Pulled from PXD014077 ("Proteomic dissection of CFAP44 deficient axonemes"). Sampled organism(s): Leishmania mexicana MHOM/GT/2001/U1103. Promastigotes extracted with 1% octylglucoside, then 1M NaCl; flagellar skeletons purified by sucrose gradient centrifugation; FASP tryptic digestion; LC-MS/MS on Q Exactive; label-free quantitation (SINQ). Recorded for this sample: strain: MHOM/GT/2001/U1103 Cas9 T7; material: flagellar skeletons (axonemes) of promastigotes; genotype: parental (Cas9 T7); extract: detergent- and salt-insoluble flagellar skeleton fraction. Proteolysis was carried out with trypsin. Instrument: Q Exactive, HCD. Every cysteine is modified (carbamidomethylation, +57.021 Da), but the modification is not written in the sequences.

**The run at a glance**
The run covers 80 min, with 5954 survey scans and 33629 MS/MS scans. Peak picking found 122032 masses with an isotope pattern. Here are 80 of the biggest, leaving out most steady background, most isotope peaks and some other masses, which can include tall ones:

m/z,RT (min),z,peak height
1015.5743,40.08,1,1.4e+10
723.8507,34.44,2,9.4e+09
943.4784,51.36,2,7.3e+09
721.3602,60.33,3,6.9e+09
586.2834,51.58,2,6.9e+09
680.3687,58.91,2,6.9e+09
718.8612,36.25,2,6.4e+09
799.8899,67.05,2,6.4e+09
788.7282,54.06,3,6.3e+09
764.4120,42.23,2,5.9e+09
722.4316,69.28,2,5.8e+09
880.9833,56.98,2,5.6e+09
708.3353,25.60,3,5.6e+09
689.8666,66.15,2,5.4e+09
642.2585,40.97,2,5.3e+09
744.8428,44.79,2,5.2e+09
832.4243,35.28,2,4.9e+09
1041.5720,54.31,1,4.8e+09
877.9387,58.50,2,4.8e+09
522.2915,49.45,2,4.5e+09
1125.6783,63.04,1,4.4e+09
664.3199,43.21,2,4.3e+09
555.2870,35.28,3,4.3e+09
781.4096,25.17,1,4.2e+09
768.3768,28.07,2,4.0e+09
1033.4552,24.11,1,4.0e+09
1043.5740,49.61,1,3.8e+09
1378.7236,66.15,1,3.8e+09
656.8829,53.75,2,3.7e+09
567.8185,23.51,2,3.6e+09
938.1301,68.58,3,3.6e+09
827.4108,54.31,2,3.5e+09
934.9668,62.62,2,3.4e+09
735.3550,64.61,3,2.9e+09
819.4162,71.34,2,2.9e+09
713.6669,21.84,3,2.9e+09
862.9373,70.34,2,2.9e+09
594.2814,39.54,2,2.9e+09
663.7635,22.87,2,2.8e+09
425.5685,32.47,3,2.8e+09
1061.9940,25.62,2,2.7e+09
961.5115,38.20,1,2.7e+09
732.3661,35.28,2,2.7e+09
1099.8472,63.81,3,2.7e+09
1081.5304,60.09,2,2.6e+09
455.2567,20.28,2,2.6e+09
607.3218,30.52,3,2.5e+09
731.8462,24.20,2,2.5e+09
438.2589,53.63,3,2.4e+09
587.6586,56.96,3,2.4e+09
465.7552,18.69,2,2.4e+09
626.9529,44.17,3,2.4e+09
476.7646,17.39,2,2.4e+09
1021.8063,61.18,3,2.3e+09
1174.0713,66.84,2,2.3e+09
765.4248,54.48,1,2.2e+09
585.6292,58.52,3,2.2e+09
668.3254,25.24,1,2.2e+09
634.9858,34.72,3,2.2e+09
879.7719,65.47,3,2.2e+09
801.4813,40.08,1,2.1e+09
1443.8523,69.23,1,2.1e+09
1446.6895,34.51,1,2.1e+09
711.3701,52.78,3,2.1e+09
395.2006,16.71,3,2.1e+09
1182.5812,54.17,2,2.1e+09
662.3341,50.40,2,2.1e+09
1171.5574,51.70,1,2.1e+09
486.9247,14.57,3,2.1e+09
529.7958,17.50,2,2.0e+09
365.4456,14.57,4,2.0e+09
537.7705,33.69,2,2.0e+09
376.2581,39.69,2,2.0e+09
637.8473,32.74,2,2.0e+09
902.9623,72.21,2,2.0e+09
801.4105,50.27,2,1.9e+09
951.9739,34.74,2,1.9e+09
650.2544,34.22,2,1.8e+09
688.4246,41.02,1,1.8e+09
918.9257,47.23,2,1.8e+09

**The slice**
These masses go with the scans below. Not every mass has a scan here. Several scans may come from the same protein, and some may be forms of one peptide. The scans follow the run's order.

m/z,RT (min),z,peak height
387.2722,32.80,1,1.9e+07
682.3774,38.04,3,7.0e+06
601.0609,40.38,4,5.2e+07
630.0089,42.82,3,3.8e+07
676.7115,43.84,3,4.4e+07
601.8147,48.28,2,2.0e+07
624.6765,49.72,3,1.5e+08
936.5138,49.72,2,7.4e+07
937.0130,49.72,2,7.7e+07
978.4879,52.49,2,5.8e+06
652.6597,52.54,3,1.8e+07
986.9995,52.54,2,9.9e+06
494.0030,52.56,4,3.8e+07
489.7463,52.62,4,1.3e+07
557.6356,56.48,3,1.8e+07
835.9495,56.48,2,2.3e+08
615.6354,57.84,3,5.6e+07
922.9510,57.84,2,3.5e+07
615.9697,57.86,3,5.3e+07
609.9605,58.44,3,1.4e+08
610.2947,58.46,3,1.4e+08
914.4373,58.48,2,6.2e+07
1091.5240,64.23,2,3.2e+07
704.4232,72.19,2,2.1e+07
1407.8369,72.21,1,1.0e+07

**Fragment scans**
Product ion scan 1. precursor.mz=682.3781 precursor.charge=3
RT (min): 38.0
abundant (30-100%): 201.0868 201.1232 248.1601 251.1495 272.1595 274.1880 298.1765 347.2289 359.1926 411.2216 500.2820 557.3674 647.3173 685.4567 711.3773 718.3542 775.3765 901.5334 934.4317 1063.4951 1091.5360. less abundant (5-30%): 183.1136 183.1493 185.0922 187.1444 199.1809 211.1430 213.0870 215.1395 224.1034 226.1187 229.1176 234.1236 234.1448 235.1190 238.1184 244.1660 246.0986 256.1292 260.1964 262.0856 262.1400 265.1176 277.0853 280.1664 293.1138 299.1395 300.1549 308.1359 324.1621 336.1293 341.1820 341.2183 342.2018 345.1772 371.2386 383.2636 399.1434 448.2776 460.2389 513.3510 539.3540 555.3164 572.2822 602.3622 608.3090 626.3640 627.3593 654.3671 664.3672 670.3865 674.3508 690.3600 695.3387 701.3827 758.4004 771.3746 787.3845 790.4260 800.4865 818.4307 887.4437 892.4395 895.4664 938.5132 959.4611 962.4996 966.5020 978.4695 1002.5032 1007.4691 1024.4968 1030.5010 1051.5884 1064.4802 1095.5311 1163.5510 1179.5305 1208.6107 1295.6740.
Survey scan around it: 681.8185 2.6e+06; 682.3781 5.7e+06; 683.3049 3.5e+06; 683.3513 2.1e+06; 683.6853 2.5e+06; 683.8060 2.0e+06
Interpreted peaks:
- 226.1187: int. AGP
- 238.1184: int. PSA-H2O
- 256.1292: int. PSA
- 260.1964: y2
- 272.1595: int. SAI
- 280.1664: int. PIS-H2O
- 298.1765: int. PIS
- 324.1621: b5^2+
- 341.1820: int. DKP
- 345.1772: int. TDK
- 347.2289: y3
- 371.2386: b3
- 500.2820: b4
- 539.3540: y5-H2O
- 557.3674: y5
- 626.3640: y12-H2O^2+
- 647.3173: b5
- 685.4567: y6
- 690.3600: a6
- 711.3773: b7-CH4SO
- 718.3542: b6
- 775.3765: b7
- 800.4865: y7
- 895.4664: b9-CH4SO
- 901.5334: y8
- 959.4611: b9
- 966.5020: b10-CH4SO
- 1002.5032: a10
- 1030.5010: b10
Best candidate: RTIEM[Oxidation]AGPSAITDKPISLK via the M+1 peak - confident

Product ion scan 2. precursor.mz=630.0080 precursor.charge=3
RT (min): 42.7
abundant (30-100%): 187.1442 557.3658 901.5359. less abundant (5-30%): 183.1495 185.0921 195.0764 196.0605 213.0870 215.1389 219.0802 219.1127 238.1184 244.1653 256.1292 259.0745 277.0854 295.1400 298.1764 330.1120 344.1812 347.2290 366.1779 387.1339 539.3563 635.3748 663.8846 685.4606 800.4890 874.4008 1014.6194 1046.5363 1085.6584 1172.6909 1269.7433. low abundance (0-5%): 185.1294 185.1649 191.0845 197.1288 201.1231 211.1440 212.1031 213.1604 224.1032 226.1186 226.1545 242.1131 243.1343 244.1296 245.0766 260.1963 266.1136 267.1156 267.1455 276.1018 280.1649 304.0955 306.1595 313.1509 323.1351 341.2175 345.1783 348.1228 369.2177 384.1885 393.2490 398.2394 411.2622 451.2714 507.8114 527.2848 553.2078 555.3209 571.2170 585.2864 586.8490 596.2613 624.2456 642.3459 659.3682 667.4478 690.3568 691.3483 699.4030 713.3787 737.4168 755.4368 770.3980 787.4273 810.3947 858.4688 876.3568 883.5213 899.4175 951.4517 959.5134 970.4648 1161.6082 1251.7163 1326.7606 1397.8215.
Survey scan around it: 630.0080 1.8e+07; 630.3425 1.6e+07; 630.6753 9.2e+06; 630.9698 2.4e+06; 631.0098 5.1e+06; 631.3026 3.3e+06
Interpreted peaks:
- 183.1495: int. PI-CO
- 185.0921: int. PS
- 185.1294: int. AI
- 187.1442: a2
- 191.0845: int. M[Oxidation]A-CO
- 197.1288: b2-H2O
- 201.1231: int. IS
- 211.1440: int. PI
- 215.1389: b2
- 219.0802: int. M[Oxidation]A
- 224.1032: int. GPS-H2O
- 226.1186: int. AGP
- 226.1545: int. KP
- 238.1184: int. PSA-H2O
- 242.1131: int. GPS
- 243.1343: int. IE
- 244.1296: int. DK
- 256.1292: int. PSA
- 259.0745: int. EM[Oxidation]-H2O
- 260.1963: y2
- 276.1018: int. M[Oxidation]AG
- 277.0854: int. EM[Oxidation]
- 280.1649: int. PIS-H2O
- 298.1764: int. PIS
- 313.1509: int. AGPS
- 330.1120: int. EM[Oxidation]A-H2O
- 344.1812: b3
- 345.1783: int. TDK
- 347.2290: y3
- 348.1228: int. EM[Oxidation]A
- 411.2622: int. PISL
- 451.2714: y8^2+
- 507.8114: y9^2+
- 539.3563: y5-H2O
- 557.3658: y5
- 585.2864: int. PSAITD
- 586.8490: y11^2+
- 635.3748: y12^2+
- 663.8846: y13^2+
- 667.4478: y6-H2O
- 685.4606: y6
- 699.4030: y14^2+
- 800.4890: y7
- 810.3947: b9-CH4SO
- 874.4008: b9
- 883.5213: y8-H2O
- 901.5359: y8
- 1014.6194: y9
- 1085.6584: y10
- 1172.6909: y11
- 1269.7433: y12
- 1326.7606: y13
Best candidate: TIEM[Oxidation]AGPSAITDKPISLK - confident

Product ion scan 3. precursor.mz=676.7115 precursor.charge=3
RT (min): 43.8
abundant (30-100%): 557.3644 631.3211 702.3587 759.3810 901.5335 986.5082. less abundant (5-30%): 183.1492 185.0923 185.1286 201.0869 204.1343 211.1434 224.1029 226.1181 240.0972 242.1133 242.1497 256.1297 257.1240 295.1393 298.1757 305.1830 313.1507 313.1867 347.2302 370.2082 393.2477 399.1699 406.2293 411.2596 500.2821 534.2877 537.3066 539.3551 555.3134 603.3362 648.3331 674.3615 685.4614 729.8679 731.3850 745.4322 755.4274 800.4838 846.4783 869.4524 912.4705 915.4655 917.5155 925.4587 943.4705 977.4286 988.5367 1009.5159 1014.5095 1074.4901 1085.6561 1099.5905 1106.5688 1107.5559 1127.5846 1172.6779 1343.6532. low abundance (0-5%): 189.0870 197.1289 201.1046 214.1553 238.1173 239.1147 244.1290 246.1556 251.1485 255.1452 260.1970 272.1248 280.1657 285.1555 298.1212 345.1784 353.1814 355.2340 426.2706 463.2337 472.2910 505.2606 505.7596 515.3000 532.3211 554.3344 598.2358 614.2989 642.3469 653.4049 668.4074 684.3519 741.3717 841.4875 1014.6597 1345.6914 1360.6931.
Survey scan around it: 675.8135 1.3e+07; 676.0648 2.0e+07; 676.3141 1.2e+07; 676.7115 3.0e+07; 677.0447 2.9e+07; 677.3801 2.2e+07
Against scan 2, this peptide measures about 140.11 Da heavier. The peaks in common include that scan's y2, y3, y5, y6, y7, y8, y10 and y11. Shifted by that mass: scan 2's b9 to 1014.5095 (b10 here).
Interpreted peaks:
- 183.1492: int. PI-CO
- 185.0923: int. PS
- 185.1286: int. AI
- 211.1434: int. PI
- 224.1029: int. GPS-H2O
- 226.1181: int. AGP
- 238.1173: int. PSA-H2O
- 242.1133: int. GPS
- 244.1290: int. DK
- 256.1297: int. PSA
- 260.1970: y2
- 280.1657: int. PIS-H2O
- 298.1757: int. PIS
- 313.1507: int. AGPS
- 345.1784: int. TDK
- 347.2302: y3
- 411.2596: int. PISL
- 426.2706: int. KPIS
- 463.2337: b9-H2O^2+
- 500.2821: b4
- 539.3551: y5-H2O
- 557.3644: y5
- 614.2989: b5-NH3
- 631.3211: b5
- 674.3615: a6
- 684.3519: b6-H2O
- 685.4614: y6
- 702.3587: b6
- 731.3850: a7
- 741.3717: b7-H2O
- 759.3810: b7
- 800.4838: y7
- 901.5335: y8
- 915.4655: a9
- 925.4587: b9-H2O
- 943.4705: b9
- 986.5082: a10
- 1014.5095: b10
- 1085.6561: y10
- 1099.5905: a11
- 1127.5846: b11
- 1172.6779: y11
- 1343.6532: b13
Best candidate: RTIEMAGPSAITDKPISLK - confident

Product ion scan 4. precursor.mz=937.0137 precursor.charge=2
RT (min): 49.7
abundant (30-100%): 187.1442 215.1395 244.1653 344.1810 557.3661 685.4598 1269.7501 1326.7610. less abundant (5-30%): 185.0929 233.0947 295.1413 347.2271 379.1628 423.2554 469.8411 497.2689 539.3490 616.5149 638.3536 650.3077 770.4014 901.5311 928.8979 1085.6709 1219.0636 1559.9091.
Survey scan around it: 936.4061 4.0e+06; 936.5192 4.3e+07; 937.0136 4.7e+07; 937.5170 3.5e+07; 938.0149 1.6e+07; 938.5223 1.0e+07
Interpreted peaks:
- 185.0929: int. PS
- 187.1442: a2
- 215.1395: b2
- 344.1810: b3
- 347.2271: y3
- 539.3490: y5-H2O
- 557.3661: y5
- 685.4598: y6
- 901.5311: y8
- 1085.6709: y10
- 1269.7501: y12
- 1326.7610: y13
Best candidate: TIEMAGPSAITDKPISLK via the M+1 peak - confident

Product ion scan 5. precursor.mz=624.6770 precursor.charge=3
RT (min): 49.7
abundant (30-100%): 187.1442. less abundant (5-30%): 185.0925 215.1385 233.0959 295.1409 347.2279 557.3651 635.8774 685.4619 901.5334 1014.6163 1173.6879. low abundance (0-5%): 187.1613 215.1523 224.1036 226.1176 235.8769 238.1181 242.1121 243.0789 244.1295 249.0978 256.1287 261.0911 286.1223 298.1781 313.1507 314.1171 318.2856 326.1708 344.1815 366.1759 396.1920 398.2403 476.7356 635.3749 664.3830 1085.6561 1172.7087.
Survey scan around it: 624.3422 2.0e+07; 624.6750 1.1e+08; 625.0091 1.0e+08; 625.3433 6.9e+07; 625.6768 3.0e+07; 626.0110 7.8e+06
Relative to scan 2, this peptide measures about 15.99 Da lighter. Recurring here: scan 2's b3, y3, y5, y6, y8, y9, y10 and y12^2+.
Interpreted peaks:
- 185.0925: int. PS
- 187.1442: a2
- 215.1385: b2
- 224.1036: int. GPS-H2O
- 226.1176: int. AGP
- 233.0959: int. EM-CO
- 238.1181: int. PSA-H2O
- 242.1121: int. GPS
- 243.0789: int. EM-H2O
- 244.1295: int. DK
- 256.1287: int. PSA
- 261.0911: int. EM
- 298.1781: int. PIS
- 313.1507: int. AGPS
- 326.1708: b3-H2O
- 344.1815: b3
- 347.2279: y3
- 557.3651: y5
- 635.3749: y12^2+
- 685.4619: y6
- 901.5334: y8
- 1014.6163: y9
- 1085.6561: y10
Best candidate: TIEMAGPSAITDKPISLK - confident

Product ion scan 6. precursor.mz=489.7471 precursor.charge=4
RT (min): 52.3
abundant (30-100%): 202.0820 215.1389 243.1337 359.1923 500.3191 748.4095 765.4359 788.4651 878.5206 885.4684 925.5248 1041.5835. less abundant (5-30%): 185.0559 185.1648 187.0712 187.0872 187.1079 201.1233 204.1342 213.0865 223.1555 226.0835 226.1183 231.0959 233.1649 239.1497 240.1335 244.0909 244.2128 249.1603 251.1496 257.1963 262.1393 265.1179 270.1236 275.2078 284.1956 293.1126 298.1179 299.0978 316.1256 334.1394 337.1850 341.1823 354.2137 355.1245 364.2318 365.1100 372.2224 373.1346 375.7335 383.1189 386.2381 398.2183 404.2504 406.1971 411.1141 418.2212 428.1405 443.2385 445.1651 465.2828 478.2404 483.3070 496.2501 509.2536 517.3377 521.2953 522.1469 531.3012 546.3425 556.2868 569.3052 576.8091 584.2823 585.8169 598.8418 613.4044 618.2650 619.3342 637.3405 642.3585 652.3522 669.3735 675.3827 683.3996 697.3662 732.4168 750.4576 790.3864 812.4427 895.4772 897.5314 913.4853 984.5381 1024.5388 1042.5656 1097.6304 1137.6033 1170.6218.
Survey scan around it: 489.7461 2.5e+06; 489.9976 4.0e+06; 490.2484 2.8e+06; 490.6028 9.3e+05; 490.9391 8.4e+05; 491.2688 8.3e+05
Interpreted peaks:
- 185.0559: b2-NH3
- 202.0820: b2
- 257.1963: y2-H2O
- 275.2078: y2
- 298.1179: b3-H2O
- 299.0978: b3-NH3
- 316.1256: b3
- 375.7335: y6^2+
- 386.2381: y3-NH3
- 428.1405: b4-NH3
- 445.1651: b4
- 500.3191: y4
- 598.8418: y10^2+
- 613.4044: y5
- 750.4576: y6
Best candidate: SNNEEWGEFLHIPQKK - confident

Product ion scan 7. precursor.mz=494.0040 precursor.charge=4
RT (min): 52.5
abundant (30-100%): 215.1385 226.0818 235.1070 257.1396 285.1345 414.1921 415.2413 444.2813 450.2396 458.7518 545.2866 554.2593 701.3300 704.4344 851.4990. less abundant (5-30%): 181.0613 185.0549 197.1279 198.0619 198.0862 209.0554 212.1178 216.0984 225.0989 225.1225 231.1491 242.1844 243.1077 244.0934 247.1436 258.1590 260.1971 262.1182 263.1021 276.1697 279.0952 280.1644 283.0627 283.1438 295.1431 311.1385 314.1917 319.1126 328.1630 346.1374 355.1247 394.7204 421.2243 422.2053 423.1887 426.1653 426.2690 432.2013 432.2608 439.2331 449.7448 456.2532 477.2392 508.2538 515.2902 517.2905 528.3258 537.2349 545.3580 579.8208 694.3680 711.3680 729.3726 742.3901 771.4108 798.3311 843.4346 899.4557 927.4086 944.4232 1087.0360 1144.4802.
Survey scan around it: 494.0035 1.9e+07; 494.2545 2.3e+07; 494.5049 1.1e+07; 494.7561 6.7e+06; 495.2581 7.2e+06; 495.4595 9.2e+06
Interpreted peaks:
- 258.1590: b2-H2O
- 276.1697: b2
- 314.1917: y2-NH3
- 394.7204: y6^2+
- 415.2413: y3-NH3
- 421.2243: b3-H2O
- 422.2053: b3-NH3
- 426.1653: int. FYD
- 432.2608: y3
- 439.2331: b3
- 449.7448: y7-H2O^2+
- 450.2396: y7-NH3^2+
- 458.7518: y7^2+
- 515.2902: y8^2+
- 528.3258: y4-NH3
- 537.2349: b4-NH3
- 545.3580: y4
- 554.2593: b4
- 579.8208: y9^2+
- 701.3300: b5
- 771.4108: y6-NH3
- 798.3311: b6-NH3
- 899.4557: y7-NH3
- 944.4232: b7
Best candidate: KFYDFNEIQNEITRR - confident
Another precursor seems to contribute: HFFIPSLK, charge 2, m/z 494.78; its peaks: y2 260.1971, b2 285.1345, b3 432.2013, y4 444.2813, b4 545.2866, y6 704.4344, b6 729.3726, y7 851.4990

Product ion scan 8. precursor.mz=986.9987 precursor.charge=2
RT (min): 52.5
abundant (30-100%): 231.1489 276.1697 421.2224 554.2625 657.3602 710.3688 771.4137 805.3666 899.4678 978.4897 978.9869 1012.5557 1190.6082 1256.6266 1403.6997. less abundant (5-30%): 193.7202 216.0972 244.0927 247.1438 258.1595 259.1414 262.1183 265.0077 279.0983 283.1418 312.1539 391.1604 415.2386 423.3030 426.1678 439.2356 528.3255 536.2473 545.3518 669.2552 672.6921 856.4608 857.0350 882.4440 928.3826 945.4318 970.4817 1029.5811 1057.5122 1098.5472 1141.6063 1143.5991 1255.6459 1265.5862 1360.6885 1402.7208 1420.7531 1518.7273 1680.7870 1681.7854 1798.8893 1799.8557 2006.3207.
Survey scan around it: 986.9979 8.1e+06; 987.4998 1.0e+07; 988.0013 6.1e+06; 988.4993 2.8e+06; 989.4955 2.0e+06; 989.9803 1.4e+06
The same neutral mass as scan 7, in a different charge state and at about the same time. Recurring here: scan 7's b2, b3, b4 and y4.
Interpreted peaks:
- 216.0972: int. NE-CO
- 244.0927: int. NE
- 258.1595: b2-H2O
- 259.1414: b2-NH3
- 262.1183: int. FN
- 276.1697: b2
- 279.0983: int. YD
- 391.1604: int. FNE
- 415.2386: y3-NH3
- 421.2224: b3-H2O
- 426.1678: int. FYD
- 439.2356: b3
- 528.3255: y4-NH3
- 536.2473: b4-H2O
- 545.3518: y4
- 554.2625: b4
- 657.3602: y5-NH3
- 710.3688: y11^2+
- 771.4137: y6-NH3
- 899.4678: y7-NH3
- 978.4897: prec-NH3^2+
- 978.9869: prec-NH3^2+ M+1
- 1012.5557: y8-NH3
- 1029.5811: y8
- 1057.5122: b8
- 1141.6063: y9-NH3
- 1255.6459: y10-NH3
- 1402.7208: y11-NH3
- 1680.7870: y13-NH3
- 1681.7854: y13-NH3 M+1
- 1798.8893: b14
Best candidate: KFYDFNEIQNEITRR - confident

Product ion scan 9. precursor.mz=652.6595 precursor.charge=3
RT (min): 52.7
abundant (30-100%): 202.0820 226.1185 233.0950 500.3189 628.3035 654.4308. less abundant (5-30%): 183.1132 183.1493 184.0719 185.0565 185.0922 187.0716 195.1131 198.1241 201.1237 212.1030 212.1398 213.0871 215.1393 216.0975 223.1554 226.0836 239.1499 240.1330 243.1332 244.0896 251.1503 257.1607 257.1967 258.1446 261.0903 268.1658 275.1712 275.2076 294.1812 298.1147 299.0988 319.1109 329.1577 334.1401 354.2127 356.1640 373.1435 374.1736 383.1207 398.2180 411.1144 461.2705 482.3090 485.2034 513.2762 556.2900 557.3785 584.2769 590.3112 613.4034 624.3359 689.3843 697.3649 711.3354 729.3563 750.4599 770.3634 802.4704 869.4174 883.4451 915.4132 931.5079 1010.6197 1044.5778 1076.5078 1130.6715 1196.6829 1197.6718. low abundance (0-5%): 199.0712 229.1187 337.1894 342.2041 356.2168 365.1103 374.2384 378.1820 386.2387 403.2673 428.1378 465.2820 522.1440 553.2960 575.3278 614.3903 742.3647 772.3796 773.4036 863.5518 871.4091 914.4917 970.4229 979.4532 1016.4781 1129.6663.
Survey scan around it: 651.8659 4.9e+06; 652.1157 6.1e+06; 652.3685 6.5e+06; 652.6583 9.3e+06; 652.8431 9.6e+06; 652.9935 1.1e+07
The same neutral mass as scan 6, in a different charge state and at about the same time. The peaks in common include that scan's b2, y2, y4, y5 and y6.
Interpreted peaks:
- 184.0719: b2-H2O
- 185.0565: b2-NH3
- 202.0820: b2
- 257.1967: y2-H2O
- 275.2076: y2
- 298.1147: b3-H2O
- 299.0988: b3-NH3
- 334.1401: int. GEF
- 354.2127: int. PQK
- 386.2387: y3-NH3
- 398.2180: int. FLH
- 403.2673: y3
- 428.1378: b4-NH3
- 482.3090: y4-H2O
- 500.3189: y4
- 613.4034: y5
- 750.4599: y6
- 863.5518: y7
- 1010.6197: y8
- 1196.6829: y10
Best candidate: SNNEEWGEFLHIPQKK - confident

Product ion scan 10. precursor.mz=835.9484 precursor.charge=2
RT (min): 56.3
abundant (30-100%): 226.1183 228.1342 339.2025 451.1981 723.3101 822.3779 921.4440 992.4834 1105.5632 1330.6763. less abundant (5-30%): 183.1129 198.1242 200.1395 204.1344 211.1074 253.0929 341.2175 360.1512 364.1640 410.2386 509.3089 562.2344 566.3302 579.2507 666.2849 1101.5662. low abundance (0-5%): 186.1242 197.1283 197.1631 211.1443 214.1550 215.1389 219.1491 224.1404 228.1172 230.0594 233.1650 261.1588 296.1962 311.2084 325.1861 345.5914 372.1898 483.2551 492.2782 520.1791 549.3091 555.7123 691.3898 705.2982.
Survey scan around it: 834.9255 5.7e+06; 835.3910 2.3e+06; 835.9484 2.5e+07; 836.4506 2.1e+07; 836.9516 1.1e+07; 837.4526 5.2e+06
Interpreted peaks:
- 186.1242: y2-H2O
- 198.1242: int. PQ-CO
- 200.1395: a2
- 204.1344: y2
- 211.1074: b2-NH3
- 211.1443: int. LP
- 226.1183: int. PQ
- 228.1342: b2
- 325.1861: int. NLP
- 339.2025: int. LPQ
- 341.2175: b3
- 360.1512: int. GSQS
- 364.1640: y3
- 372.1898: int. VGSQ
- 410.2386: int. PQIA
- 451.1981: y4
- 509.3089: int. PQIAV
- 549.3091: b5-NH3
- 562.2344: y5-NH3
- 566.3302: b5
- 579.2507: y5
- 666.2849: y6
- 705.2982: y7-H2O
- 723.3101: y7
- 822.3779: y8
- 921.4440: y9
- 992.4834: y10
- 1105.5632: y11
- 1330.6763: y13
Best candidate: LNLPQIAVVGSQSCGK - confident

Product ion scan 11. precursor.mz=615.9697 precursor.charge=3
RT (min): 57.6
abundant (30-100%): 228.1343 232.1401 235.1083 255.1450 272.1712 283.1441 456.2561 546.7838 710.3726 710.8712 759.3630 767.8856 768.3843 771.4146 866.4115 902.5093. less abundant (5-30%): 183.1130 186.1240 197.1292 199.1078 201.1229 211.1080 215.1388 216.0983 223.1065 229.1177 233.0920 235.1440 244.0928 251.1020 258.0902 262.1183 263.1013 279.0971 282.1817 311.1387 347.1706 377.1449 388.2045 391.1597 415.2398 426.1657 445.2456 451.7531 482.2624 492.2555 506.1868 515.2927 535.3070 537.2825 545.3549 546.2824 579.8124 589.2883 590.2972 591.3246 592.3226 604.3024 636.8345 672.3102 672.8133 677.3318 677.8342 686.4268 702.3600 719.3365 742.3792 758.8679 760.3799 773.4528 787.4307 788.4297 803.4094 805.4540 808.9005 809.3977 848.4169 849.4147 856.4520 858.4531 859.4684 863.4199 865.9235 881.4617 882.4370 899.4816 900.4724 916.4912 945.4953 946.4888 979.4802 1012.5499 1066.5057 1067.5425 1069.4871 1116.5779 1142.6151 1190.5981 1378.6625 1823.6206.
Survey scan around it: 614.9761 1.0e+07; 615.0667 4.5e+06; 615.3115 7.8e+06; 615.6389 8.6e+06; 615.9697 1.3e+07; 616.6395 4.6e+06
Interpreted peaks:
- 283.1441: a2
- 311.1387: b2
- 377.1449: int. DFN
- 391.1597: int. FNE
- 415.2398: y3-NH3
- 426.1657: b3
- 506.1868: int. DFNE
- 515.2927: y8^2+
- 545.3549: y4
- 579.8124: y9^2+
- 636.8345: y10^2+
- 710.3726: y11^2+
- 710.8712: y11^2+ M+1
- 758.8679: y12-H2O^2+
- 759.3630: y12-NH3^2+
- 767.8856: y12^2+
- 768.3843: y12^2+ M+1
- 771.4146: y6-NH3
- 788.4297: y6
- 849.4147: y13^2+
- 899.4816: y7-NH3
- 916.4912: y7
- 1012.5499: y8-NH3
Best candidate: FYDFNEIQNEITRR via the M+1 peak - confident

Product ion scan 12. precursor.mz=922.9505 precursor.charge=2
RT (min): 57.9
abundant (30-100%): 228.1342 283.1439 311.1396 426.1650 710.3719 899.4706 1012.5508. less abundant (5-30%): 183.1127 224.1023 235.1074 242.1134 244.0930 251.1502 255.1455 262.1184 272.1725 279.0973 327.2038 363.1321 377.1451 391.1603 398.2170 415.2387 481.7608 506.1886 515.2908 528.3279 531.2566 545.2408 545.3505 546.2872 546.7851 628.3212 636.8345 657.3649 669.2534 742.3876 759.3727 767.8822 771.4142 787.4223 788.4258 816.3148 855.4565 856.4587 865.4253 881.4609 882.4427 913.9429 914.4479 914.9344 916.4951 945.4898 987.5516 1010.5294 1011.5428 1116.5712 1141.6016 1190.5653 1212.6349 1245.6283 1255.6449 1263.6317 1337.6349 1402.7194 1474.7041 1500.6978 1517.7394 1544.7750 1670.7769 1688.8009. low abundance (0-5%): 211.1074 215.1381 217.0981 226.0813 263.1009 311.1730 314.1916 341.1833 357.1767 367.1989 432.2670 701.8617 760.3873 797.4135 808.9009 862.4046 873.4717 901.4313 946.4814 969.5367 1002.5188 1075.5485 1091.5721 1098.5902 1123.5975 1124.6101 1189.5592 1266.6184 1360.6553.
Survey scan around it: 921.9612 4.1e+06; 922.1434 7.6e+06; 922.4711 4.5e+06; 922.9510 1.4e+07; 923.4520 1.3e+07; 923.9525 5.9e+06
Relative to scan 8, the neutral mass is about 128.10 Da lighter. Recurring here: scan 8's y4 and y11^2+. Moved by the same mass: that scan's b3 to 311.1396 (b2 here), b4 to 426.1650 (b3 here), b14 to 1670.7769 (b13 here).
Interpreted peaks:
- 215.1381: int. IT
- 226.0813: int. NE-H2O
- 235.1074: int. DF-CO
- 244.0930: int. NE
- 262.1184: int. FN
- 263.1009: int. DF
- 279.0973: int. YD
- 283.1439: a2
- 311.1396: b2
- 314.1916: y2-NH3
- 357.1767: int. NEI
- 377.1451: int. DFN
- 391.1603: int. FNE
- 415.2387: y3-NH3
- 426.1650: b3
- 432.2670: y3
- 506.1886: int. DFNE
- 515.2908: y8^2+
- 528.3279: y4-NH3
- 545.3505: y4
- 628.3212: y10-NH3^2+
- 636.8345: y10^2+
- 657.3649: y5-NH3
- 701.8617: y11-NH3^2+
- 710.3719: y11^2+
- 759.3727: y12-NH3^2+
- 767.8822: y12^2+
- 771.4142: y6-NH3
- 816.3148: b6
- 899.4706: y7-NH3
- 913.9429: prec-H2O^2+
- 916.4951: y7
- 1012.5508: y8-NH3
- 1141.6016: y9-NH3
- 1255.6449: y10-NH3
- 1517.7394: y12-NH3
- 1670.7769: b13
Best candidate: FYDFNEIQNEITRR - confident

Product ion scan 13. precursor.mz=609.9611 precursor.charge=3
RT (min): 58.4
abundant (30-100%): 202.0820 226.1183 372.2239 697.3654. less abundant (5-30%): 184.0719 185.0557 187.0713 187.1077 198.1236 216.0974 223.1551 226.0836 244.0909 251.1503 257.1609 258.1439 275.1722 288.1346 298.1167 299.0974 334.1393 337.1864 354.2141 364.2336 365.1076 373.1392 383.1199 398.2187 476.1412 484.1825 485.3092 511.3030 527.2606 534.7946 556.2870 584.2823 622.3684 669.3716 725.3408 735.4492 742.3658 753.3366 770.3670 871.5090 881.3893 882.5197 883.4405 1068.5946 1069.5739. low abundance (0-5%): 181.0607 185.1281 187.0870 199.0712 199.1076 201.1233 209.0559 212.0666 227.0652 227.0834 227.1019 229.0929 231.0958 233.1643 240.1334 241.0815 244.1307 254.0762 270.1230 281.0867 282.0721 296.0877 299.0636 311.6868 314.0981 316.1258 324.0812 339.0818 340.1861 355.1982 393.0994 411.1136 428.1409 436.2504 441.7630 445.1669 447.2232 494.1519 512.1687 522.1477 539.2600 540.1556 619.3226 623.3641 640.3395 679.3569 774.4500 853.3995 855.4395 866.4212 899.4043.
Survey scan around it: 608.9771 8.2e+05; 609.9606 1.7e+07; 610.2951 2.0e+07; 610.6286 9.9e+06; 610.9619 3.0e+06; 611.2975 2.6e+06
Against scan 9, this peptide measures about 128.10 Da lighter. The peaks in common include that scan's b2. Shifted by that mass: scan 9's y3 to 275.1722 (y2 here), y4 to 372.2239 (y3 here), y5 to 485.3092 (y4 here), y6 to 622.3684 (y5 here), y7 to 735.4492 (y6 here).
Interpreted peaks:
- 184.0719: b2-H2O
- 185.0557: b2-NH3
- 202.0820: b2
- 257.1609: y2-H2O
- 258.1439: y2-NH3
- 275.1722: y2
- 298.1167: b3-H2O
- 299.0974: b3-NH3
- 311.6868: y5^2+
- 316.1258: b3
- 334.1393: int. GEF
- 354.2141: y3-H2O
- 355.1982: y3-NH3
- 364.2336: int. LHI
- 372.2239: y3
- 398.2187: int. FLH
- 428.1409: b4-NH3
- 441.7630: y7^2+
- 445.1669: b4
- 447.2232: int. GEFL
- 485.3092: y4
- 511.3030: int. FLHI
- 527.2606: int. EFLH
- 534.7946: y9^2+
- 619.3226: y10-NH3^2+
- 622.3684: y5
- 735.4492: y6
- 882.5197: y7
Best candidate: SNNEEWGEFLHIPQK - confident

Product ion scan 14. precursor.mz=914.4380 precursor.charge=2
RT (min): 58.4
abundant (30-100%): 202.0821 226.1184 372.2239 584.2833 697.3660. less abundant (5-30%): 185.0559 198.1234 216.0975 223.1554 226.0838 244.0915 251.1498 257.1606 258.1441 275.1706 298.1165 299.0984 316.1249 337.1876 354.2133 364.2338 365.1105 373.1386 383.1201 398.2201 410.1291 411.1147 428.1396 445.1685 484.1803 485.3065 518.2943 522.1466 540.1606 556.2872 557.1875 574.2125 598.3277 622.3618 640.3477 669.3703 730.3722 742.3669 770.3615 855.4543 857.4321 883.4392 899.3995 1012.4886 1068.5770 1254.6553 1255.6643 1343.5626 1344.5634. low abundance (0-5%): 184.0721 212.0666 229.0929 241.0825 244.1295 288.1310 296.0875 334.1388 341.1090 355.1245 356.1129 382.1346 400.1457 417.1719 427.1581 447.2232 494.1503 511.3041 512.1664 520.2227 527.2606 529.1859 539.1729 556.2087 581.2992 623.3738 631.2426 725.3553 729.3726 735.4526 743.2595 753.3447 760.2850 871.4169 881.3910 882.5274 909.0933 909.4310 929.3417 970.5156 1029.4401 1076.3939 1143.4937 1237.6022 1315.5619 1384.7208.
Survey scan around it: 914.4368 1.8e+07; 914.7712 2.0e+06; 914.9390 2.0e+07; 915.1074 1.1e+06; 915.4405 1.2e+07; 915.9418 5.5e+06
Same neutral mass as scan 13, at another charge and at about the same time. Recurring here: that scan's b3, b4, y2, y3, y4, y5, y6 and y7.
Interpreted peaks:
- 184.0721: b2-H2O
- 185.0559: b2-NH3
- 202.0821: b2
- 257.1606: y2-H2O
- 258.1441: y2-NH3
- 275.1706: y2
- 288.1310: a3
- 298.1165: b3-H2O
- 299.0984: b3-NH3
- 316.1249: b3
- 334.1388: int. GEF
- 354.2133: y3-H2O
- 364.2338: int. LHI
- 372.2239: y3
- 398.2201: int. FLH
- 417.1719: a4
- 427.1581: b4-H2O
- 428.1396: b4-NH3
- 445.1685: b4
- 447.2232: int. GEFL
- 485.3065: y4
- 511.3041: int. FLHI
- 527.2606: int. EFLH
- 556.2087: b5-H2O
- 557.1875: b5-NH3
- 574.2125: b5
- 622.3618: y5
- 735.4526: y6
- 743.2595: b6-NH3
- 760.2850: b6
- 882.5274: y7
- 929.3417: b8-NH3
- 1068.5770: y9
- 1076.3939: b9-NH3
- 1254.6553: y10
- 1255.6643: y10 M+1
- 1315.5619: a11
- 1343.5626: b11
- 1344.5634: b11 M+1
Best candidate: SNNEEWGEFLHIPQK - confident

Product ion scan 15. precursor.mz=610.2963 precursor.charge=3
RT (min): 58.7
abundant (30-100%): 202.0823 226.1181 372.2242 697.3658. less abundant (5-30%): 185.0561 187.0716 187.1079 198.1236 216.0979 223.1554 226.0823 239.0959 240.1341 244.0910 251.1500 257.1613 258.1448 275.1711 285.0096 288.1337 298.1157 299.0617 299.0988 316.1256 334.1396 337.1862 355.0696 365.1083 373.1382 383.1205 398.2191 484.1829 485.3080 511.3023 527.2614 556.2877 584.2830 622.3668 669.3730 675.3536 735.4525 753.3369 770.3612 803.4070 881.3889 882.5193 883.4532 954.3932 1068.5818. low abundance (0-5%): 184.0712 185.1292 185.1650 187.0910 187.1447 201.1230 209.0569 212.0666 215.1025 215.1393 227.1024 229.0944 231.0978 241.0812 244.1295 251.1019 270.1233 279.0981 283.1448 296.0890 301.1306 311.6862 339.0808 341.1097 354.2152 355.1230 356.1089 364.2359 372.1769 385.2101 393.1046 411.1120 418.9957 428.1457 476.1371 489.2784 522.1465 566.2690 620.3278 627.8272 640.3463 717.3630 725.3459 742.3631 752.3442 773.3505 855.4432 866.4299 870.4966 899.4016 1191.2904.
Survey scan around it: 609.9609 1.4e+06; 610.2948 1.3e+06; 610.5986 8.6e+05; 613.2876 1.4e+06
Interpreted peaks:
- 184.0712: b2-H2O
- 185.0561: b2-NH3
- 202.0823: b2
- 257.1613: y2-H2O
- 258.1448: y2-NH3
- 275.1711: y2
- 288.1337: a3
- 298.1157: b3-H2O
- 299.0988: b3-NH3
- 311.6862: y5^2+
- 316.1256: b3
- 334.1396: int. GEF
- 354.2152: y3-H2O
- 355.1230: int. NEE-H2O
- 364.2359: int. LHI
- 372.2242: y3
- 373.1382: int. NEE
- 398.2191: int. FLH
- 428.1457: b4-NH3
- 485.3080: y4
- 511.3023: int. FLHI
- 527.2614: int. EFLH
- 622.3668: y5
- 735.4525: y6
- 882.5193: y7
- 1068.5818: y9
Best candidate: SNNEEWGEFLHIPQK via the M+1 peak - confident

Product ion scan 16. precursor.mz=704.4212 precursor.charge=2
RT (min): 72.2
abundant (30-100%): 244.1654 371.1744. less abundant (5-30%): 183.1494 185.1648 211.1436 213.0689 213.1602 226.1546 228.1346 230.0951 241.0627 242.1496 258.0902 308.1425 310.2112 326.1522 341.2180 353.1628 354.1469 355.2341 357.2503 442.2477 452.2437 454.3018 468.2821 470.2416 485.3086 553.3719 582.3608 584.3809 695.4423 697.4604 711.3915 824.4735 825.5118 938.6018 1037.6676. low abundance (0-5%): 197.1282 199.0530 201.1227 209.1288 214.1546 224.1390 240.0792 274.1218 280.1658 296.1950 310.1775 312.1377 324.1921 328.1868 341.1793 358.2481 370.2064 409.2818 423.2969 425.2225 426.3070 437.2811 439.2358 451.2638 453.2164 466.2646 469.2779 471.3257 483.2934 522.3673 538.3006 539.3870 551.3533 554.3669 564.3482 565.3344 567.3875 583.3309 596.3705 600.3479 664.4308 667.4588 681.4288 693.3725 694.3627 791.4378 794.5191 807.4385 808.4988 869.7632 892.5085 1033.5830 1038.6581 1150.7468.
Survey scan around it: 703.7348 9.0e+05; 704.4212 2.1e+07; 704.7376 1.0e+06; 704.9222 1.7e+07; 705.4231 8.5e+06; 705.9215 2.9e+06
Interpreted peaks:
- 183.1494: int. PL-CO
- 185.1648: int. LV-CO
- 211.1436: int. PL
- 213.1602: int. LV
- 214.1546: int. LQ-CO
- 226.1546: y2-H2O
- 228.1346: int. VQ
- 230.0951: a2
- 240.0792: b2-H2O
- 242.1496: int. LQ
- 244.1654: y2
- 258.0902: b2
- 310.2112: int. PLV
- 341.2180: int. VLQ
- 353.1628: b3-H2O
- 355.2341: int. LQL
- 357.2503: y3
- 371.1744: b3
- 423.2969: int. PLVL
- 442.2477: a4
- 454.3018: int. LVLQ
- 468.2821: y4-NH3
- 469.2779: int. QLVQ
- 470.2416: b4
- 485.3086: y4
- 551.3533: int. PLVLQ
- 583.3309: b5
- 584.3809: y5
- 693.3725: b6-H2O
- 694.3627: b6-NH3
- 697.4604: y6
- 711.3915: b6
- 807.4385: b7-NH3
- 808.4988: y7-NH3
- 824.4735: b7
- 825.5118: y7
- 938.6018: y8
- 1033.5830: b9-H2O
- 1037.6676: y9
- 1150.7468: y10
Best candidate: CPLVLQLVQLPK - confident

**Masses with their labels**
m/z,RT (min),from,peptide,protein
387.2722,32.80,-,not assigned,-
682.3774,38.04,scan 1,RTIEM[Oxidation]AGPSAITDKPISLK via the M+1 peak,GTP-binding protein (E9ALK3)
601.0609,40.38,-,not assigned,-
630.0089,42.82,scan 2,TIEM[Oxidation]AGPSAITDKPISLK,GTP-binding protein (E9ALK3)
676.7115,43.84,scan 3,RTIEMAGPSAITDKPISLK,GTP-binding protein (E9ALK3)
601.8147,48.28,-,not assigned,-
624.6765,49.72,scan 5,TIEMAGPSAITDKPISLK,GTP-binding protein (E9ALK3)
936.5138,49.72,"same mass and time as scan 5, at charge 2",TIEMAGPSAITDKPISLK,GTP-binding protein (E9ALK3)
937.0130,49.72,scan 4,TIEMAGPSAITDKPISLK via the M+1 peak,GTP-binding protein (E9ALK3)
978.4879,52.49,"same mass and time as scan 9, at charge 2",SNNEEWGEFLHIPQKK,GTP-binding protein (E9ALK3)
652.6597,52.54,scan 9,SNNEEWGEFLHIPQKK,GTP-binding protein (E9ALK3)
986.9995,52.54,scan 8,KFYDFNEIQNEITRR,GTP-binding protein (E9ALK3)
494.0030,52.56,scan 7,KFYDFNEIQNEITRR,GTP-binding protein (E9ALK3)
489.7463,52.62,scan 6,SNNEEWGEFLHIPQKK,GTP-binding protein (E9ALK3)
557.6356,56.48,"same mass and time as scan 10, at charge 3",LNLPQIAVVGSQSCGK,GTP-binding protein (E9ALK3)
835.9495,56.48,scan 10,LNLPQIAVVGSQSCGK,GTP-binding protein (E9ALK3)
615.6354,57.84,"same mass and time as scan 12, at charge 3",FYDFNEIQNEITRR,GTP-binding protein (E9ALK3)
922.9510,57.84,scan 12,FYDFNEIQNEITRR,GTP-binding protein (E9ALK3)
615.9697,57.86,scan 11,FYDFNEIQNEITRR via the M+1 peak,GTP-binding protein (E9ALK3)
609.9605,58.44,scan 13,SNNEEWGEFLHIPQK,GTP-binding protein (E9ALK3)
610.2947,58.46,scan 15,SNNEEWGEFLHIPQK via the M+1 peak,GTP-binding protein (E9ALK3)
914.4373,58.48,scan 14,SNNEEWGEFLHIPQK,GTP-binding protein (E9ALK3)
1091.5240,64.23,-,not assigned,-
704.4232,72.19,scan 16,CPLVLQLVQLPK,GTP-binding protein (E9ALK3)
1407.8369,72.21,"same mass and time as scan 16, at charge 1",CPLVLQLVQLPK,GTP-binding protein (E9ALK3)

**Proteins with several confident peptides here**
- Scans 1, 2, 3, 4, 5, 6, 7, 8, 9, 10, 11, 12, 13, 14, 15 and 16: 8 peptides of GTP-binding protein (LMXM_08_29_2200, E9ALK3). These scans cover residues 24-39 and 62-121 of its 691 residues.